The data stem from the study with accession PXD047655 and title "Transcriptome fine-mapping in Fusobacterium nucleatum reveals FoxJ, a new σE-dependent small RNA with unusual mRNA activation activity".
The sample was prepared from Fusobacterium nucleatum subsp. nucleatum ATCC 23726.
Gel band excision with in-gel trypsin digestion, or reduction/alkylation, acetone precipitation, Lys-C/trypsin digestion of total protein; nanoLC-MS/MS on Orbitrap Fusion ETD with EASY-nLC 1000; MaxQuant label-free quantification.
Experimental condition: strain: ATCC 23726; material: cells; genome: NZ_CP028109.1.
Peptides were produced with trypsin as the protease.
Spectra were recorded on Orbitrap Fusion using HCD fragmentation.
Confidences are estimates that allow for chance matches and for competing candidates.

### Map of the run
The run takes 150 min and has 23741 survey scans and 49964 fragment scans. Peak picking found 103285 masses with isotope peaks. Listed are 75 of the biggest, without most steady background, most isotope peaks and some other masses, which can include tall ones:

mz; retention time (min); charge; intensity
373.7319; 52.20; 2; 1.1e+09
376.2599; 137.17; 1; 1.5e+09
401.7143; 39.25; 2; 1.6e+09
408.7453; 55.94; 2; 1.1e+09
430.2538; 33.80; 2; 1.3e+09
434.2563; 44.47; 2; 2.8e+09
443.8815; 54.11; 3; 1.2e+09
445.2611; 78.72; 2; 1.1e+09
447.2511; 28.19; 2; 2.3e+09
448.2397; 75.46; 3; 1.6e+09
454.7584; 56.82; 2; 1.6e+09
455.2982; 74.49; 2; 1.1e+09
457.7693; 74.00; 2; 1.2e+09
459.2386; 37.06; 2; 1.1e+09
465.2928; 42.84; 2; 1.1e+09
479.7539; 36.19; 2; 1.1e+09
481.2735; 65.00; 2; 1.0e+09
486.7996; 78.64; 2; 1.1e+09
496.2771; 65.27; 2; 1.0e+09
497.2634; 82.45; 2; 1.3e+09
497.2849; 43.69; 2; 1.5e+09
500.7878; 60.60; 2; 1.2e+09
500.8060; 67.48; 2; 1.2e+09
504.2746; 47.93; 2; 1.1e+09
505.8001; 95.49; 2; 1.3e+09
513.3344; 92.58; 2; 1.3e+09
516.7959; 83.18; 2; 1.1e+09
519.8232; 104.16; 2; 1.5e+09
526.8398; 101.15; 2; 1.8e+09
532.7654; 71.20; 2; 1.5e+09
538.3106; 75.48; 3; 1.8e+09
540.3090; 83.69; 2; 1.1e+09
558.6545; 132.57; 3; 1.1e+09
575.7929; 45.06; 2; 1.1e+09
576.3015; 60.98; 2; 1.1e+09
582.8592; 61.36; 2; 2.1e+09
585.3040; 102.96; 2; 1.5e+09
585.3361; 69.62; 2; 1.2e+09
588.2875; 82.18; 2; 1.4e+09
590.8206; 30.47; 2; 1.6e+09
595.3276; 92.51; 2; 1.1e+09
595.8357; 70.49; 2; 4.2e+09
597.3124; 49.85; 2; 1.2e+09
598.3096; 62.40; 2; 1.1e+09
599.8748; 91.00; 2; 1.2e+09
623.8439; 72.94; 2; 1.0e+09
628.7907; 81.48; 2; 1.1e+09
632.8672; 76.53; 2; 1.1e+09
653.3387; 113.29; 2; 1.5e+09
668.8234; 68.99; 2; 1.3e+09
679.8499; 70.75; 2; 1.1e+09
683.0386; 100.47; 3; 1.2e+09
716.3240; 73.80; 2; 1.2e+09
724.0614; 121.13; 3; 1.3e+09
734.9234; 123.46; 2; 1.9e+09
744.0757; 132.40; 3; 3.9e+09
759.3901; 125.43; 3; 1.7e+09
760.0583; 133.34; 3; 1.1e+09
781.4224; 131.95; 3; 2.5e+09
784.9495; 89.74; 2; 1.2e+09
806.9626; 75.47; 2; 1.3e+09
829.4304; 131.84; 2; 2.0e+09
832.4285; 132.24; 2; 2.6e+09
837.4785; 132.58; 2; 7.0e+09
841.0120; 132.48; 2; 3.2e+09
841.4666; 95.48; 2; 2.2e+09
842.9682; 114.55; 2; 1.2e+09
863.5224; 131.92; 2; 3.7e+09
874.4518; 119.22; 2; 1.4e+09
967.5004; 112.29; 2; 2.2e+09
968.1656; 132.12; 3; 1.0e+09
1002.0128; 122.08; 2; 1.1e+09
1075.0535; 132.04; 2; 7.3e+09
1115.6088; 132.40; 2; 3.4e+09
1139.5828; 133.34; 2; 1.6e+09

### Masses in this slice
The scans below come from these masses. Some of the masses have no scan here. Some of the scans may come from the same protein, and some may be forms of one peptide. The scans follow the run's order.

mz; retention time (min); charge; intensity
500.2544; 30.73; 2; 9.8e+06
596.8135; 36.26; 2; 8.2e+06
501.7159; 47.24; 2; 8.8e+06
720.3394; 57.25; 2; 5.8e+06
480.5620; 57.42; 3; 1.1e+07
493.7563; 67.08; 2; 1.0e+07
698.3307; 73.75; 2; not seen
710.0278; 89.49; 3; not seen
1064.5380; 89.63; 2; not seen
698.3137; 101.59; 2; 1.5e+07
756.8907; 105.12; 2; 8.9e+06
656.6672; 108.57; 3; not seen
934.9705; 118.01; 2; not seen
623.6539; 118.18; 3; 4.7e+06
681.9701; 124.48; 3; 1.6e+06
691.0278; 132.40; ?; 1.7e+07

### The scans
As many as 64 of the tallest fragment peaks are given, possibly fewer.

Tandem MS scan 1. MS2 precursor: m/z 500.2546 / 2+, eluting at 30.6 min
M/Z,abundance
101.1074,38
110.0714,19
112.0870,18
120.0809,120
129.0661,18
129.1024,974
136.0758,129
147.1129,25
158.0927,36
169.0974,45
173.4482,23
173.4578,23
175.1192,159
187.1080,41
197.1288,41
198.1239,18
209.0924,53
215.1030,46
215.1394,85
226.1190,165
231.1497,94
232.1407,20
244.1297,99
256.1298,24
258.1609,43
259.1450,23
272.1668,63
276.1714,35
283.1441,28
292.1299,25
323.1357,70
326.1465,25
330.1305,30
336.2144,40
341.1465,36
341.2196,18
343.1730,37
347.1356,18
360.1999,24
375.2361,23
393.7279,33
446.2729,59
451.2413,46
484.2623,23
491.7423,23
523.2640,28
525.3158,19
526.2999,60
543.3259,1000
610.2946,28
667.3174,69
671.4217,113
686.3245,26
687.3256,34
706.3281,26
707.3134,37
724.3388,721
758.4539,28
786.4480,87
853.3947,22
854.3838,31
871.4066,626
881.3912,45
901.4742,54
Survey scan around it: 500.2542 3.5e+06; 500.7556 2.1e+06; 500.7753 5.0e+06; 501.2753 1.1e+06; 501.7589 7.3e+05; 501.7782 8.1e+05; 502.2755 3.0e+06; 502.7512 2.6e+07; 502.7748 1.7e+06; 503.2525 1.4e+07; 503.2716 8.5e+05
What each peak is:
- 175.1192: y(1)
- 232.1407: y(2)
- 360.1999: y(3)
- 523.2640: y(4)
- 610.2946: y(5)
- 667.3174: y(6)
- 724.3388: y(7)
- 871.4066: y(8)
- 276.1714: b(2)
- 158.0927: y(1)-NH3
- 343.1730: y(3)-NH3
- 706.3281: y(7)-H2O
- 707.3134: y(7)-NH3
- 853.3947: y(8)-H2O
- 854.3838: y(8)-NH3
- 258.1609: b(2)-H2O
- 259.1450: b(2)-NH3
- 101.1074: a(1)
- 491.7423: precursor-NH3^2+
- 112.0870: imm R-NH3
- 120.0809: imm F
- 136.0758: imm Y
ID: KFGGSYQGR (99%)
Source protein: 1,4-alpha-glucan branching enzyme GlgB (glgB, Q8RF62)
Probable second peptide in the scan: VDDKPASIR (2+, m/z 500.78): b(2) 215.1030, b(3) 330.1305, y(3) 375.2361, y(4) 446.2729, y(5) 543.3259, y(6) 671.4217, y(7) 786.4480, y(8) 901.4742

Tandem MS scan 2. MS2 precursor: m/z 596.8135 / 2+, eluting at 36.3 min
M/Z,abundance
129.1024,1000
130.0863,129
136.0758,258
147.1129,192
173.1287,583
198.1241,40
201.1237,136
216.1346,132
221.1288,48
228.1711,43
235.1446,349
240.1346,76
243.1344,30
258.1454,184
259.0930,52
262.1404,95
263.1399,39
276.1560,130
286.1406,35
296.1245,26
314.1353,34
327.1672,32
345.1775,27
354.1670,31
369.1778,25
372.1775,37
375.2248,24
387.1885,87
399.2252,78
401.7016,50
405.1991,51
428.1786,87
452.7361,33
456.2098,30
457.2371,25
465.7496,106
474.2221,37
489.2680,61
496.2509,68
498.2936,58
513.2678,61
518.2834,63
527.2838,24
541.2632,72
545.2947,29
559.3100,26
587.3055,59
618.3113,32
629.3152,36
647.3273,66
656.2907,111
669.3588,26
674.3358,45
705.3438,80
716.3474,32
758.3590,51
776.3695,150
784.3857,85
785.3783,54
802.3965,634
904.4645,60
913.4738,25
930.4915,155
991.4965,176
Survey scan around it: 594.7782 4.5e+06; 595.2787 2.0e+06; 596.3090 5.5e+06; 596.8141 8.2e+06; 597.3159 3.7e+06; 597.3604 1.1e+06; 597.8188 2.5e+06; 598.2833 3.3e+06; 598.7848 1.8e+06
What each peak is:
- 147.1129: y(1)
- 262.1404: y(2)
- 375.2248: y(3)
- 489.2680: y(4)
- 618.3113: y(5)
- 705.3438: y(6)
- 802.3965: y(7)
- 401.7016: y(7)^2+
- 930.4915: y(8)
- 465.7496: y(8)^2+
- 263.1399: b(2)
- 129.1024: y(1)-H2O
- 130.0863: y(1)-NH3
- 784.3857: y(7)-H2O
- 913.4738: b(8)-H2O
- 235.1446: a(2)
- 296.1245: internal-PSE-H2O
- 314.1353: internal-PSE
- 428.1786: internal-PSEN
- 541.2632: internal-PSENL
- 656.2907: internal-PSENLD
- 136.0758: imm Y
ID: YVKPSENLDK (99%)
Source protein: Uncharacterized protein (HMPREF0397_2104, D5RFW9)
Probable second peptide in the scan: SLSKEEIEEK (2+, m/z 596.31): b(2) 201.1237, y(2) 276.1560, y(3) 405.1991, y(4) 518.2834, b(5) 545.2947, y(5) 647.3273, b(6) 674.3358, y(6) 776.3695, y(7) 904.4645, y(8) 991.4965

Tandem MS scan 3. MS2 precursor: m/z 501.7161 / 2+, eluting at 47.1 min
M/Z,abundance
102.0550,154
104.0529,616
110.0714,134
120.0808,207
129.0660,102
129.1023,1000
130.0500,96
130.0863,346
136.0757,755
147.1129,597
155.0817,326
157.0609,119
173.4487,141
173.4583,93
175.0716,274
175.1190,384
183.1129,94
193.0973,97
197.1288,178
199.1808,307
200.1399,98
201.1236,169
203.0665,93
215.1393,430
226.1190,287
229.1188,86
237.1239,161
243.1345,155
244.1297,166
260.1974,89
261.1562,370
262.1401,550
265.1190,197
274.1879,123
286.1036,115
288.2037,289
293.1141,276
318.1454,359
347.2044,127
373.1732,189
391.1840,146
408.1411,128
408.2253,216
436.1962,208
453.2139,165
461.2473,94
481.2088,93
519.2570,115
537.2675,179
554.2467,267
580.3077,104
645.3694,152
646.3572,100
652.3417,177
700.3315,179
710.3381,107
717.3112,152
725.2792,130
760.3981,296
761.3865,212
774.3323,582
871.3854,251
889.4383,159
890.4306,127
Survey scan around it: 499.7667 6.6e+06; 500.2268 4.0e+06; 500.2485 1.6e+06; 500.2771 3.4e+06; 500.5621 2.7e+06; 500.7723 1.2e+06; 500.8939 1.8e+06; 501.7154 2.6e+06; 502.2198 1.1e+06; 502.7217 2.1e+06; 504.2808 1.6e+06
What each peak is:
- 147.1129: y(1)
- 262.1401: y(2)
- 391.1840: y(3)
- 554.2467: y(4)
- 717.3112: y(5)
- 774.3323: y(6)
- 871.3854: y(7)
- 436.1962: y(7)^2+
- 129.1023: y(1)-H2O
- 130.0863: y(1)-NH3
- 244.1297: y(2)-H2O
- 373.1732: y(3)-H2O
- 318.1454: internal-PGY
- 408.1411: internal-YED
- 481.2088: internal-PGYY
- 725.2792: internal-PGYYED
- 102.0550: imm E
- 104.0529: imm M
- 136.0757: imm Y
ID: MPGYYEDK (99%)
Source protein: 1,4-alpha-glucan branching enzyme GlgB (glgB, Q8RF62)

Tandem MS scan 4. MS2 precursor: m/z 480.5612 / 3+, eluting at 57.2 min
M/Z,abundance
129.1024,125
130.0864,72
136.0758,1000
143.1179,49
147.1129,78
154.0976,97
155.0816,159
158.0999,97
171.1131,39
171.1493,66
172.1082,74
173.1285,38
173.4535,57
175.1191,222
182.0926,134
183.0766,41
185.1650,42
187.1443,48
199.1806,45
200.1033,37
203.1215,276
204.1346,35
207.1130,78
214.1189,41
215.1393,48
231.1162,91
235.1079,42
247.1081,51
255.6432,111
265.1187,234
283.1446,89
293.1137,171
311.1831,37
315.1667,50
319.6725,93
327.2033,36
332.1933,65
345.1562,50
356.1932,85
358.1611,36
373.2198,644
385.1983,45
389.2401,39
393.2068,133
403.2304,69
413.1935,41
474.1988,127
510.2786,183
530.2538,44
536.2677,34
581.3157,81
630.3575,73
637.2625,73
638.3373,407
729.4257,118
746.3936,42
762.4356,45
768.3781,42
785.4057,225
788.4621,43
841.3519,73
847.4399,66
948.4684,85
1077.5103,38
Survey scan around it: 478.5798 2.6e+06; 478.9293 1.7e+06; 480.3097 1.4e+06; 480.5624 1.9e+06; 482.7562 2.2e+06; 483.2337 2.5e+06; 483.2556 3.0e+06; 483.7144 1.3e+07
What each peak is:
- 175.1191: y(1)
- 373.2198: y(3)
- 510.2786: y(4)
- 255.6432: y(4)^2+
- 581.3157: y(5)
- 638.3373: y(6)
- 319.6725: y(6)^2+
- 785.4057: y(7)
- 393.2068: y(7)^2+
- 948.4684: y(8)
- 1077.5103: y(9)
- 200.1033: b(2)
- 356.1932: y(3)-NH3
- 768.3781: y(7)-NH3
- 530.2538: y(9)-H2O^2+
- 182.0926: b(2)-H2O
- 183.0766: b(2)-NH3
- 345.1562: b(3)-H2O
- 474.1988: b(4)-H2O
- 637.2625: b(5)-H2O
- 841.3519: b(7)-H2O
- 172.1082: a(2)
- 207.1130: internal-AY-CO
- 235.1079: internal-AY
- 265.1187: internal-YE-CO
- 293.1137: internal-YE
- 413.1935: internal-FGAH
- 136.0758: imm Y
ID: QAYEYFGAHPTR (99%)
Source protein: 1,4-alpha-glucan branching enzyme GlgB (glgB, Q8RF62)

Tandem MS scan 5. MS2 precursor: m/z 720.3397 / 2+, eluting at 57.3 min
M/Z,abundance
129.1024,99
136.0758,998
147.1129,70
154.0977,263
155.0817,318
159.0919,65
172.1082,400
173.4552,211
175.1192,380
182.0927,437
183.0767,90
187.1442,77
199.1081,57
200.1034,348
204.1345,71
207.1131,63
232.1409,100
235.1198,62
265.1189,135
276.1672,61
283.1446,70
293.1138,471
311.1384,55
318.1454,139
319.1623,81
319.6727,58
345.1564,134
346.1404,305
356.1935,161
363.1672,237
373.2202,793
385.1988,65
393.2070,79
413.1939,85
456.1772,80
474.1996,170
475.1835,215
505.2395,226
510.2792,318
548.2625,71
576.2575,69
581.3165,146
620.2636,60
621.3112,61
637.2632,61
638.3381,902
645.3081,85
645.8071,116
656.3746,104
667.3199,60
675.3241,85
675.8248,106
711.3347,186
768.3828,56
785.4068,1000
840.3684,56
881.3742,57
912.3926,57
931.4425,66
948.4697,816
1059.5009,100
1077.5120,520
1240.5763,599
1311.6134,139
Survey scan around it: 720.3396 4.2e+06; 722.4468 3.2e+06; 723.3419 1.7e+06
Same neutral mass as scan 4, at another charge and at about the same time. Recurring here: scan 4's y(4), y(5), y(6), y(6)^2+, y(7), y(7)^2+, y(8) and y(9).
What each peak is:
- 175.1192: y(1)
- 276.1672: y(2)
- 373.2202: y(3)
- 510.2792: y(4)
- 581.3165: y(5)
- 638.3381: y(6)
- 319.6727: y(6)^2+
- 785.4068: y(7)
- 393.2070: y(7)^2+
- 948.4697: y(8)
- 1077.5120: y(9)
- 1240.5763: y(10)
- 1311.6134: y(11)
- 200.1034: b(2)
- 363.1672: b(3)
- 356.1935: y(3)-NH3
- 621.3112: y(6)-NH3
- 768.3828: y(7)-NH3
- 931.4425: y(8)-NH3
- 1059.5009: y(9)-H2O
- 182.0927: b(2)-H2O
- 183.0767: b(2)-NH3
- 345.1564: b(3)-H2O
- 346.1404: b(3)-NH3
- 474.1996: b(4)-H2O
- 475.1835: b(4)-NH3
- 637.2632: b(5)-H2O
- 912.3926: b(8)-H2O
- 172.1082: a(2)
- 711.3347: precursor-H2O^2+
- 199.1081: internal-PT
- 235.1198: internal-HP
- 265.1189: internal-YE-CO
- 283.1446: internal-YF-CO
- 293.1138: internal-YE
- 311.1384: internal-YF
- 413.1939: internal-FGAH
- 456.1772: internal-YEY
- 136.0758: imm Y
ID: QAYEYFGAHPTR (99%)
Source protein: 1,4-alpha-glucan branching enzyme GlgB (glgB, Q8RF62)

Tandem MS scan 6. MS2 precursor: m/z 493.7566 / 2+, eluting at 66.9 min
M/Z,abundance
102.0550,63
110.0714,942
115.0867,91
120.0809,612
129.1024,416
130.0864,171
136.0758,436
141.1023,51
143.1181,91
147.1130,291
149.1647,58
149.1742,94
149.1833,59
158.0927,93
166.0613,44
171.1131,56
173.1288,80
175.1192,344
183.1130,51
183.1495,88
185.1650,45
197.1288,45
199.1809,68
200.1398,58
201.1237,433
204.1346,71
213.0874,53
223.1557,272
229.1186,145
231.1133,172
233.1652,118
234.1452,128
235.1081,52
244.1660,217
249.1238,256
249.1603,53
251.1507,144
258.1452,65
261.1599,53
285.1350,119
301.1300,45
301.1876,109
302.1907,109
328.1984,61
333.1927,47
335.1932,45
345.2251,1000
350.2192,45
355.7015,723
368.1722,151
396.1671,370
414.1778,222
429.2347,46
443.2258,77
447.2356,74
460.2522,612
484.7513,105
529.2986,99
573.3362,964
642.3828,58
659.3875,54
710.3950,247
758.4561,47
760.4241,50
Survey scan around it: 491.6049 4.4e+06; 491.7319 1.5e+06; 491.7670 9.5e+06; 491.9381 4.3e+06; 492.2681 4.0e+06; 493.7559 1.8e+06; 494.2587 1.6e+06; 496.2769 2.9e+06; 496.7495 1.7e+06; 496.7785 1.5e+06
What each peak is:
- 175.1192: y(1)
- 345.2251: y(3)
- 460.2522: y(4)
- 573.3362: y(5)
- 710.3950: y(6)
- 355.7015: y(6)^2+
- 429.2347: y(7)^2+
- 414.1778: b(3)
- 158.0927: y(1)-NH3
- 328.1984: y(3)-NH3
- 443.2258: y(4)-NH3
- 396.1671: b(3)-H2O
- 102.0550: a(1)
- 249.1238: a(2)
- 484.7513: precursor-H2O^2+
- 143.1181: internal-GI-CO
- 171.1131: internal-GI
- 201.1237: internal-ID-CO
- 223.1557: internal-HI-CO
- 229.1186: internal-ID
- 251.1507: internal-HI
- 285.1350: internal-FH
- 110.0714: imm H
- 120.0809: imm F
ID: EFHIDGIR (99%)
Source protein: 1,4-alpha-glucan branching enzyme GlgB (glgB, Q8RF62)

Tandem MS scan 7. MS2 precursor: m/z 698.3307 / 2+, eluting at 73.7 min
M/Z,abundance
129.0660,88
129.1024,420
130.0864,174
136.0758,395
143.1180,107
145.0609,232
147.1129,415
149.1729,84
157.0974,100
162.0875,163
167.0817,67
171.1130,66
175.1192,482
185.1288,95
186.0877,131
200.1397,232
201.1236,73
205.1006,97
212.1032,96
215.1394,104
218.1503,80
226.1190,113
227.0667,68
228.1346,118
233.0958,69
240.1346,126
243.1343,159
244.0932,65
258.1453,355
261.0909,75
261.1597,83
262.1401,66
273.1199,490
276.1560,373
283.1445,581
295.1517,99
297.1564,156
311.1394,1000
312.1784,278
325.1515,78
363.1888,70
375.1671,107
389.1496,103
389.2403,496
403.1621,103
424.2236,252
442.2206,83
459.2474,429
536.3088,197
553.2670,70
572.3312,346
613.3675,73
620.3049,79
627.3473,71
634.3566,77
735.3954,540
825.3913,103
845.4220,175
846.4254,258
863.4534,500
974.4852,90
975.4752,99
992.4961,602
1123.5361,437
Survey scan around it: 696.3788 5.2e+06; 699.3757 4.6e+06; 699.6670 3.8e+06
What each peak is:
- 175.1192: y(1)
- 312.1784: y(2)
- 459.2474: y(3)
- 572.3312: y(4)
- 735.3954: y(5)
- 863.4534: y(6)
- 992.4961: y(7)
- 1123.5361: y(8)
- 145.0609: b(2)
- 273.1199: b(3)
- 295.1517: y(2)-NH3
- 442.2206: y(3)-NH3
- 846.4254: y(6)-NH3
- 974.4852: y(7)-H2O
- 975.4752: y(7)-NH3
- 553.2670: y(8)-H2O^2+
- 186.0877: internal-GQ
- 233.0958: internal-ME-CO
- 261.0909: internal-ME
- 261.1597: internal-LF
- 389.1496: internal-QME
- 424.2236: internal-YLF
- 136.0758: imm Y
ID: SGQMEQYLFHR (99%)
Source protein: 1,4-alpha-glucan branching enzyme GlgB (glgB, Q8RF62)

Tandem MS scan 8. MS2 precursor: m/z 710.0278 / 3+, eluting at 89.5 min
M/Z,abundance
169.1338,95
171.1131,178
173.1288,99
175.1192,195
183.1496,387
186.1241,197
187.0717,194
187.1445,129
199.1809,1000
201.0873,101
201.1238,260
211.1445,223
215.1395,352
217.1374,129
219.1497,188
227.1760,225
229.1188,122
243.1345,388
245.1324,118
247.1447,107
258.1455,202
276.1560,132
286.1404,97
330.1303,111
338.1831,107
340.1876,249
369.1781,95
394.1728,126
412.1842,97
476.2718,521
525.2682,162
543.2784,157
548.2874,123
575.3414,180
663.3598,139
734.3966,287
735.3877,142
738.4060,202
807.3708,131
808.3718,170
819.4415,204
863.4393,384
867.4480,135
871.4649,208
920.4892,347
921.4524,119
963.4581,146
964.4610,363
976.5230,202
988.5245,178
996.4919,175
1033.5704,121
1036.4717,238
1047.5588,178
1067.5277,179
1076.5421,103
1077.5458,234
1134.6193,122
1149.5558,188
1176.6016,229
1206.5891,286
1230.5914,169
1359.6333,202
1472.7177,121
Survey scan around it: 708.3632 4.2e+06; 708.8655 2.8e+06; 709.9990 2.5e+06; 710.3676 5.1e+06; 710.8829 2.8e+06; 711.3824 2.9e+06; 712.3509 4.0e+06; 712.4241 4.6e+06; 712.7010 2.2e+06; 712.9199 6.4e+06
What each peak is:
- 276.1560: y(2)
- 476.2718: y(4)
- 575.3414: y(5)
- 738.4060: y(6)
- 867.4480: y(7)
- 996.4919: y(8)
- 1067.5277: y(9)
- 1230.5914: y(10)
- 1359.6333: y(11)
- 1472.7177: y(12)
- 227.1760: b(2)
- 258.1455: y(2)-H2O
- 199.1809: a(2)
- 330.1303: internal-AEE
ID: LIEDGKIEYAEEYVSLEK (99%)
Source protein: Uncharacterized protein (HMPREF0397_2104, D5RFW9)

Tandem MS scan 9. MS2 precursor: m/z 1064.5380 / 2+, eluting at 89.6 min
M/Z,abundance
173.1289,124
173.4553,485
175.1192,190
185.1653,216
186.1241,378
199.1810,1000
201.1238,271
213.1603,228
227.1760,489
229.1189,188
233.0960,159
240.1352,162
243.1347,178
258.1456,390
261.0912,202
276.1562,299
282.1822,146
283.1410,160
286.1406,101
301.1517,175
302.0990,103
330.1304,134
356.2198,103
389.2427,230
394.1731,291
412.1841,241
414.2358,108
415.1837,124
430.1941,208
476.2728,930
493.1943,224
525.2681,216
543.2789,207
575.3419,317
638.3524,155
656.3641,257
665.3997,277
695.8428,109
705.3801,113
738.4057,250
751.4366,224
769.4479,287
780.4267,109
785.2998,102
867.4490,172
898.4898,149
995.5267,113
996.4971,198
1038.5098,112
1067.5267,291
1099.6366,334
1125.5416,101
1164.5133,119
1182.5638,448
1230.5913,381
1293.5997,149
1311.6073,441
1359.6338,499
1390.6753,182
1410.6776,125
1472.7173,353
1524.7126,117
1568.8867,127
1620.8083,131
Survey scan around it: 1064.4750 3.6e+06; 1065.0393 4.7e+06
Same neutral mass as scan 8, at another charge and at about the same time. Recurring here: that scan's y(5), y(6), y(7), y(8), y(9), y(10), y(11) and y(12).
What each peak is:
- 276.1562: y(2)
- 389.2427: y(3)
- 476.2728: y(4)
- 575.3419: y(5)
- 738.4057: y(6)
- 867.4490: y(7)
- 996.4971: y(8)
- 1067.5267: y(9)
- 1230.5913: y(10)
- 1359.6338: y(11)
- 1472.7173: y(12)
- 227.1760: b(2)
- 356.2198: b(3)
- 656.3641: b(6)
- 769.4479: b(7)
- 898.4898: b(8)
- 1390.6753: b(12)
- 695.8428: b(12)^2+
- 258.1456: y(2)-H2O
- 525.2681: y(9)-H2O^2+
- 638.3524: b(6)-H2O
- 751.4366: b(7)-H2O
- 199.1810: a(2)
- 173.1289: internal-SL-CO
- 186.1241: internal-GK
- 201.1238: internal-SL
- 243.1347: internal-IE
- 301.1517: internal-DGK
- 302.0990: internal-EDG
- 330.1304: internal-AEE
- 414.2358: internal-DGKI
- 415.1837: internal-IEDG
- 430.1941: internal-EDGK
- 493.1943: internal-EYAE
ID: LIEDGKIEYAEEYVSLEK (99%)
Source protein: Uncharacterized protein (HMPREF0397_2104, D5RFW9)
Probable second peptide in the scan: EMVEDNVEGSEEDLYTLR (2+, m/z 1064.47): y(1) 175.1192, b(2) 261.0912, y(5) 665.3997, y(6) 780.4267, y(8) 1038.5098, y(9) 1125.5416, y(10) 1182.5638, y(11) 1311.6073, y(12) 1410.6776, y(13) 1524.7126

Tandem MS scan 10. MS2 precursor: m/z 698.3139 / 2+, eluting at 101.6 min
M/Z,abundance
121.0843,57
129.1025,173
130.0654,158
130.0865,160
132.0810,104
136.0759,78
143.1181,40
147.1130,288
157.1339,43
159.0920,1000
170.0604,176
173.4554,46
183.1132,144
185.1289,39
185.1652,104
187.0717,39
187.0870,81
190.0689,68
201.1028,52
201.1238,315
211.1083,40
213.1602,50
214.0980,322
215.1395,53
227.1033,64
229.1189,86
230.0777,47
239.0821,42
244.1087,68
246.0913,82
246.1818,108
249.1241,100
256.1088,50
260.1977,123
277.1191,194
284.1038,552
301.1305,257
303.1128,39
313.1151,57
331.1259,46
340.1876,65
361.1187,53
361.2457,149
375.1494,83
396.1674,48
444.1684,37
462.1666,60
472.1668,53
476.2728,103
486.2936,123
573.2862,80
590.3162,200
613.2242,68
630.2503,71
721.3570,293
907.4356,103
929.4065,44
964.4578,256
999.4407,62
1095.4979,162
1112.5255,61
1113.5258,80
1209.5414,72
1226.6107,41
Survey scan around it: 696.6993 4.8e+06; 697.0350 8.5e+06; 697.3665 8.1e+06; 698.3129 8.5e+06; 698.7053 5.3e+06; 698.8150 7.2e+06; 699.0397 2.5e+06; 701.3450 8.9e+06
What each peak is:
- 147.1130: y(1)
- 260.1977: y(2)
- 361.2457: y(3)
- 476.2728: y(4)
- 590.3162: y(5)
- 721.3570: y(6)
- 907.4356: y(7)
- 964.4578: y(8)
- 1095.4979: y(9)
- 1209.5414: y(10)
- 301.1305: b(2)
- 129.1025: y(1)-H2O
- 130.0865: y(1)-NH3
- 573.2862: y(5)-NH3
- 284.1038: b(2)-NH3
- 472.1668: b(4)-NH3
- 215.1395: internal-TL
- 230.0777: internal-ND
- 244.1087: internal-GW
- 246.0913: internal-NM
- 303.1128: internal-NMG
- 313.1151: internal-NDT-H2O
- 331.1259: internal-NDT
- 361.1187: internal-MND
- 375.1494: internal-MGW
- 462.1666: internal-MNDT
- 159.0920: imm W
ID: WNMGWMNDTLK (99%)
Source protein: 1,4-alpha-glucan branching enzyme GlgB (glgB, Q8RF62)

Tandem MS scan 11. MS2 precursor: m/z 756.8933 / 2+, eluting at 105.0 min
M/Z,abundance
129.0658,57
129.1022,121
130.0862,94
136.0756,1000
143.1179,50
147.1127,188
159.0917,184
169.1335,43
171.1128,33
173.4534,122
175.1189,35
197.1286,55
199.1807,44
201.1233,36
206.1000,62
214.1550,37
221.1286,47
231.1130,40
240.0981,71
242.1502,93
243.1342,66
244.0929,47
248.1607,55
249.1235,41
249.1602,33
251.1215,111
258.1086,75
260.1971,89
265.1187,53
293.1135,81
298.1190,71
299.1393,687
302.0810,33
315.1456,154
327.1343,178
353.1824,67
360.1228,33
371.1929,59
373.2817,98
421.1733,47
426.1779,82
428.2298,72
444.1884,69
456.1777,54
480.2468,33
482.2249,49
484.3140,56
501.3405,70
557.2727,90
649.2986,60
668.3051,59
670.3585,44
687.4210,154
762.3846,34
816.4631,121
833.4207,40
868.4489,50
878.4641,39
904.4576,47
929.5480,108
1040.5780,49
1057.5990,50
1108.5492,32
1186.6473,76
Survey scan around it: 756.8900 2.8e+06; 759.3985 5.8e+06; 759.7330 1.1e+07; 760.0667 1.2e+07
What each peak is:
- 147.1127: y(1)
- 260.1971: y(2)
- 373.2817: y(3)
- 501.3405: y(4)
- 687.4210: y(5)
- 816.4631: y(6)
- 929.5480: y(7)
- 1057.5990: y(8)
- 1186.6473: y(9)
- 327.1343: b(2)
- 456.1777: b(3)
- 129.1022: y(1)-H2O
- 130.0862: y(1)-NH3
- 484.3140: y(4)-NH3
- 1040.5780: y(8)-NH3
- 299.1393: a(2)
- 214.1550: internal-QL-CO
- 240.0981: internal-EQ-H2O
- 242.1502: internal-QL
- 243.1342: internal-LE
- 258.1086: internal-EQ
- 265.1187: internal-YE-CO
- 293.1135: internal-YE
- 315.1456: internal-WQ
- 353.1824: internal-EQL-H2O
- 371.1929: internal-EQL
- 421.1733: internal-YEQ
- 426.1779: internal-EWQ-H2O
- 428.2298: internal-WQL
- 444.1884: internal-EWQ
- 557.2727: internal-QLEW
- 136.0756: imm Y
- 159.0917: imm W
ID: YYEQLEWQLLK (99%)
Source protein: 1,4-alpha-glucan branching enzyme GlgB (glgB, Q8RF62)
Probable second peptide in the scan: GYWGFAALGAGGEMK (2+, m/z 757.86): y(7) 649.2986, y(8) 762.3846, y(9) 833.4207, y(10) 904.4576, y(12) 1108.5492

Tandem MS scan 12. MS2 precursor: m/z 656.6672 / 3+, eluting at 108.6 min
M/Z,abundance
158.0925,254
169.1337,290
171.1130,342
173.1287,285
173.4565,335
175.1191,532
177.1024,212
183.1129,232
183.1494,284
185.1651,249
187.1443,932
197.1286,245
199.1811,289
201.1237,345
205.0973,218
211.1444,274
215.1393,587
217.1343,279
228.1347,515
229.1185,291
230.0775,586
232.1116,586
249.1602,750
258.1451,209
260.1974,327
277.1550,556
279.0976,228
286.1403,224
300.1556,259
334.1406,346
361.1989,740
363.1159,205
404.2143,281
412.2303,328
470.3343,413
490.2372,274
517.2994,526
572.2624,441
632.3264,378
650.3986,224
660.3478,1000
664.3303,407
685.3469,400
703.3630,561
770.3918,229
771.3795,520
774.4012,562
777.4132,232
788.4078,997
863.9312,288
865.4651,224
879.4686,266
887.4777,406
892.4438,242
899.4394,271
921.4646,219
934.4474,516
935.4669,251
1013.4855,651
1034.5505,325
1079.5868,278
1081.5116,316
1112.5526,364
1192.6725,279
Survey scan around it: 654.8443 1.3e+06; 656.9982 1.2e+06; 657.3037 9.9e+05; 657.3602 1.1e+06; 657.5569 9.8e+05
What each peak is:
- 175.1191: y(1)
- 361.1989: y(2)
- 490.2372: y(3)
- 660.3478: y(5)
- 788.4078: y(6)
- 887.4777: y(7)
- 1034.5505: y(8)
- 934.4474: b(8)
- 1081.5116: b(9)
- 158.0925: y(1)-NH3
- 770.3918: y(6)-H2O
- 771.3795: y(6)-NH3
- 300.1556: internal-GLE
ID: KLNFMGNEFVQGLEWR (90%)
Source protein: 1,4-alpha-glucan branching enzyme GlgB (glgB, Q8RF62)

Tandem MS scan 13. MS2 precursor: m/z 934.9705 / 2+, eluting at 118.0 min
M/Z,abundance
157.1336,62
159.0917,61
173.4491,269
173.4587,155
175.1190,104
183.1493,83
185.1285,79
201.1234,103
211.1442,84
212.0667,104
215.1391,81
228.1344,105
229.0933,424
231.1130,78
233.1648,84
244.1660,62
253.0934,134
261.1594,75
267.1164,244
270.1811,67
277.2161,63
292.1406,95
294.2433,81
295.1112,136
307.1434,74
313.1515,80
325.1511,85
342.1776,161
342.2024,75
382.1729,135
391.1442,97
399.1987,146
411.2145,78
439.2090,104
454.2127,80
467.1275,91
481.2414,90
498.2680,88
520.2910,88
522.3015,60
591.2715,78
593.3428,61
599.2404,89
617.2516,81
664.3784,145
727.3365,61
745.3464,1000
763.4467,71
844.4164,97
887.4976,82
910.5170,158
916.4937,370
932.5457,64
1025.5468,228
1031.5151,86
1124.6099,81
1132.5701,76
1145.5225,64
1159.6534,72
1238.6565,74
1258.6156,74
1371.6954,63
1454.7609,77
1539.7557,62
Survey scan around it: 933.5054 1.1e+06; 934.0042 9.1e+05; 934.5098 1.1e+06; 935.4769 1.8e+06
What each peak is:
- 307.1434: y(2)
- 454.2127: y(3)
- 591.2715: y(4)
- 745.3464: y(6)
- 844.4164: y(7)
- 1145.5225: y(9)
- 1258.6156: y(10)
- 1371.6954: y(11)
- 229.0933: b(2)
- 342.1776: b(3)
- 399.1987: b(4)
- 498.2680: b(5)
- 1025.5468: b(9)
- 1124.6099: b(10)
- 212.0667: b(2)-NH3
- 325.1511: b(3)-NH3
- 382.1729: b(4)-NH3
- 481.2414: b(5)-NH3
- 593.3428: b(6)-H2O
- 228.1344: internal-NL
- 270.1811: internal-LGV
- 292.1406: internal-PGH
- 342.2024: internal-ILD
- 439.2090: internal-PGHF
- 599.2404: internal-PGHFC[Carbamidomethyl]
- 159.0917: imm W
ID: NNLGVILDWVPGHFC[Carbamidomethyl]K (90%)
Source protein: 1,4-alpha-glucan branching enzyme GlgB (glgB, Q8RF62)

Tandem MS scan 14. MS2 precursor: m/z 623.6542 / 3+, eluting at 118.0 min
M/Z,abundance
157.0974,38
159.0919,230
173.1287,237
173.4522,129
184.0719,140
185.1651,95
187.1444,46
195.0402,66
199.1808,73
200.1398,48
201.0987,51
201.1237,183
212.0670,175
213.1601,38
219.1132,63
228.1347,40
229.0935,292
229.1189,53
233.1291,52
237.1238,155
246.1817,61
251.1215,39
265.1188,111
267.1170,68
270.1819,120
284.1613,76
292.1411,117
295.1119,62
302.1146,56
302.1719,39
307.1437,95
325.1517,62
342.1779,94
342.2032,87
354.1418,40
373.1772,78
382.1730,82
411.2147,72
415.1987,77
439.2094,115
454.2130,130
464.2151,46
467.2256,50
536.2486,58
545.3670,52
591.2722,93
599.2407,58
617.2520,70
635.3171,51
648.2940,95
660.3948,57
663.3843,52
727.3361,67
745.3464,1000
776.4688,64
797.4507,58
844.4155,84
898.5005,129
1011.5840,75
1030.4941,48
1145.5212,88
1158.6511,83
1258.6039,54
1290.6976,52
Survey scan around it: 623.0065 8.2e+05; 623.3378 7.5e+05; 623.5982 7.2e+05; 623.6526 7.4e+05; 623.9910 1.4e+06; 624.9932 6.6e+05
The same neutral mass as scan 13, at another charge and at about the same time. The peaks in common include scan 13's b(3), y(2), y(3), y(4), y(6), y(7), y(9) and y(10).
What each peak is:
- 307.1437: y(2)
- 454.2130: y(3)
- 591.2722: y(4)
- 648.2940: y(5)
- 745.3464: y(6)
- 373.1772: y(6)^2+
- 844.4155: y(7)
- 1030.4941: y(8)
- 1145.5212: y(9)
- 1258.6039: y(10)
- 229.0935: b(2)
- 342.1779: b(3)
- 212.0670: b(2)-NH3
- 325.1517: b(3)-NH3
- 382.1730: b(4)-NH3
- 201.0987: a(2)
- 157.0974: internal-GV
- 185.1651: internal-VI-CO
- 200.1398: internal-NL-CO
- 213.1601: internal-VI
- 228.1347: internal-NL
- 229.1189: internal-LD
- 270.1819: internal-LGV
- 292.1411: internal-PGH
- 302.1146: internal-DW
- 342.2032: internal-ILD
- 415.1987: internal-LDW
- 439.2094: internal-PGHF
- 599.2407: internal-PGHFC[Carbamidomethyl]
- 159.0919: imm W
ID: NNLGVILDWVPGHFC[Carbamidomethyl]K (99%)
Source protein: 1,4-alpha-glucan branching enzyme GlgB (glgB, Q8RF62)
Probable second peptide in the scan: LSLTYMFITHDLSVVK (3+, m/z 623.01): b(2) 201.1237, y(2) 246.1817, y(5) 545.3670, y(6) 660.3948, y(7) 797.4507, y(8) 898.5005, y(9) 1011.5840, y(10) 1158.6511

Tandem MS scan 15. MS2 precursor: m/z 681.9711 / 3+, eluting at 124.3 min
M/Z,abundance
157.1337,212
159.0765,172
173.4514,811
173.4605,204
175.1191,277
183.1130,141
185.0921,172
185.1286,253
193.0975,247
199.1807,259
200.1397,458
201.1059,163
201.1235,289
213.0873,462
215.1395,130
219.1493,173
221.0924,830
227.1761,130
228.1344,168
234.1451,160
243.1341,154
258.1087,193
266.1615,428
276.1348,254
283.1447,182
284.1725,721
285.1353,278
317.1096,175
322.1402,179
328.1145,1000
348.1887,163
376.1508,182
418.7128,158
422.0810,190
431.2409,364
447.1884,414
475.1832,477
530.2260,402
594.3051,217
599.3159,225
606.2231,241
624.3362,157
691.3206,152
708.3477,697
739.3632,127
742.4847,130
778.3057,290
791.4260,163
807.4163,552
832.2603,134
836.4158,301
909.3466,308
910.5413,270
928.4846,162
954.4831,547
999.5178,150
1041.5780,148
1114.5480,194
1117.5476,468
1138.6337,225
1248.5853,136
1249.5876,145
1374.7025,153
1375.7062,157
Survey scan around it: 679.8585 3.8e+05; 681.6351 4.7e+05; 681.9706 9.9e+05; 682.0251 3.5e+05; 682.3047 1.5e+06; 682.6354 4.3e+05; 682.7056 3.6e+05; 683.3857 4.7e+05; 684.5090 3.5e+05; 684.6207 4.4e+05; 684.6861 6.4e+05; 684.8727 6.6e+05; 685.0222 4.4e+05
What each peak is:
- 284.1725: y(2)
- 431.2409: y(3)
- 594.3051: y(4)
- 708.3477: y(5)
- 807.4163: y(6)
- 954.4831: y(7)
- 1117.5476: y(8)
- 1248.5853: y(9)
- 221.0924: b(2)
- 322.1402: b(3)
- 266.1615: y(2)-H2O
- 691.3206: y(5)-NH3
- 778.3057: b(7)-H2O
- 909.3466: b(8)-H2O
- 193.0975: a(2)
- 328.1145: internal-PDD
- 475.1832: internal-PDDF
- 606.2231: internal-PDDFM
- 1249.5876: y(9) isotope
ID: YGTPDDFMYFVNYFHK (99%)
Source protein: 1,4-alpha-glucan branching enzyme GlgB (glgB, Q8RF62)

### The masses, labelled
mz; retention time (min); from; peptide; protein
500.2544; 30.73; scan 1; KFGGSYQGR; glgB
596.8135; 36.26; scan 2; YVKPSENLDK; Uncharacterized protein (D5RFW9)
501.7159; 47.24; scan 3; MPGYYEDK; glgB
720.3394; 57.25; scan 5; QAYEYFGAHPTR; glgB
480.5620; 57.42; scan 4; QAYEYFGAHPTR; glgB
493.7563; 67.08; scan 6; EFHIDGIR; glgB
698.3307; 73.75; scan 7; SGQMEQYLFHR; glgB
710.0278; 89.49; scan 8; LIEDGKIEYAEEYVSLEK; Uncharacterized protein (D5RFW9)
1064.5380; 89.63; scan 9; LIEDGKIEYAEEYVSLEK; Uncharacterized protein (D5RFW9)
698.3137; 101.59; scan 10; WNMGWMNDTLK; glgB
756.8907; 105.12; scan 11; YYEQLEWQLLK; glgB
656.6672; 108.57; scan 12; KLNFMGNEFVQGLEWR; glgB
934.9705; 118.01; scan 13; NNLGVILDWVPGHFC[Carbamidomethyl]K; glgB
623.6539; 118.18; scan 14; NNLGVILDWVPGHFC[Carbamidomethyl]K; glgB
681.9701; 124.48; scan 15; YGTPDDFMYFVNYFHK; glgB
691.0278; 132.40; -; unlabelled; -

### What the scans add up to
- Scans 1, 3, 4, 5, 6, 7, 10, 11, 12, 13, 14 and 15: 10 peptides of 1,4-alpha-glucan branching enzyme GlgB (glgB, Q8RF62). These scans cover residues 5-15, 20-31, 210-241, 293-300, 366-376, 424-431, 449-475 and 569-577 of its 611 residues.
- Scans 2, 8 and 9: 2 peptides of Uncharacterized protein (HMPREF0397_2104, D5RFW9). These scans cover residues 43-70 of its 83 residues.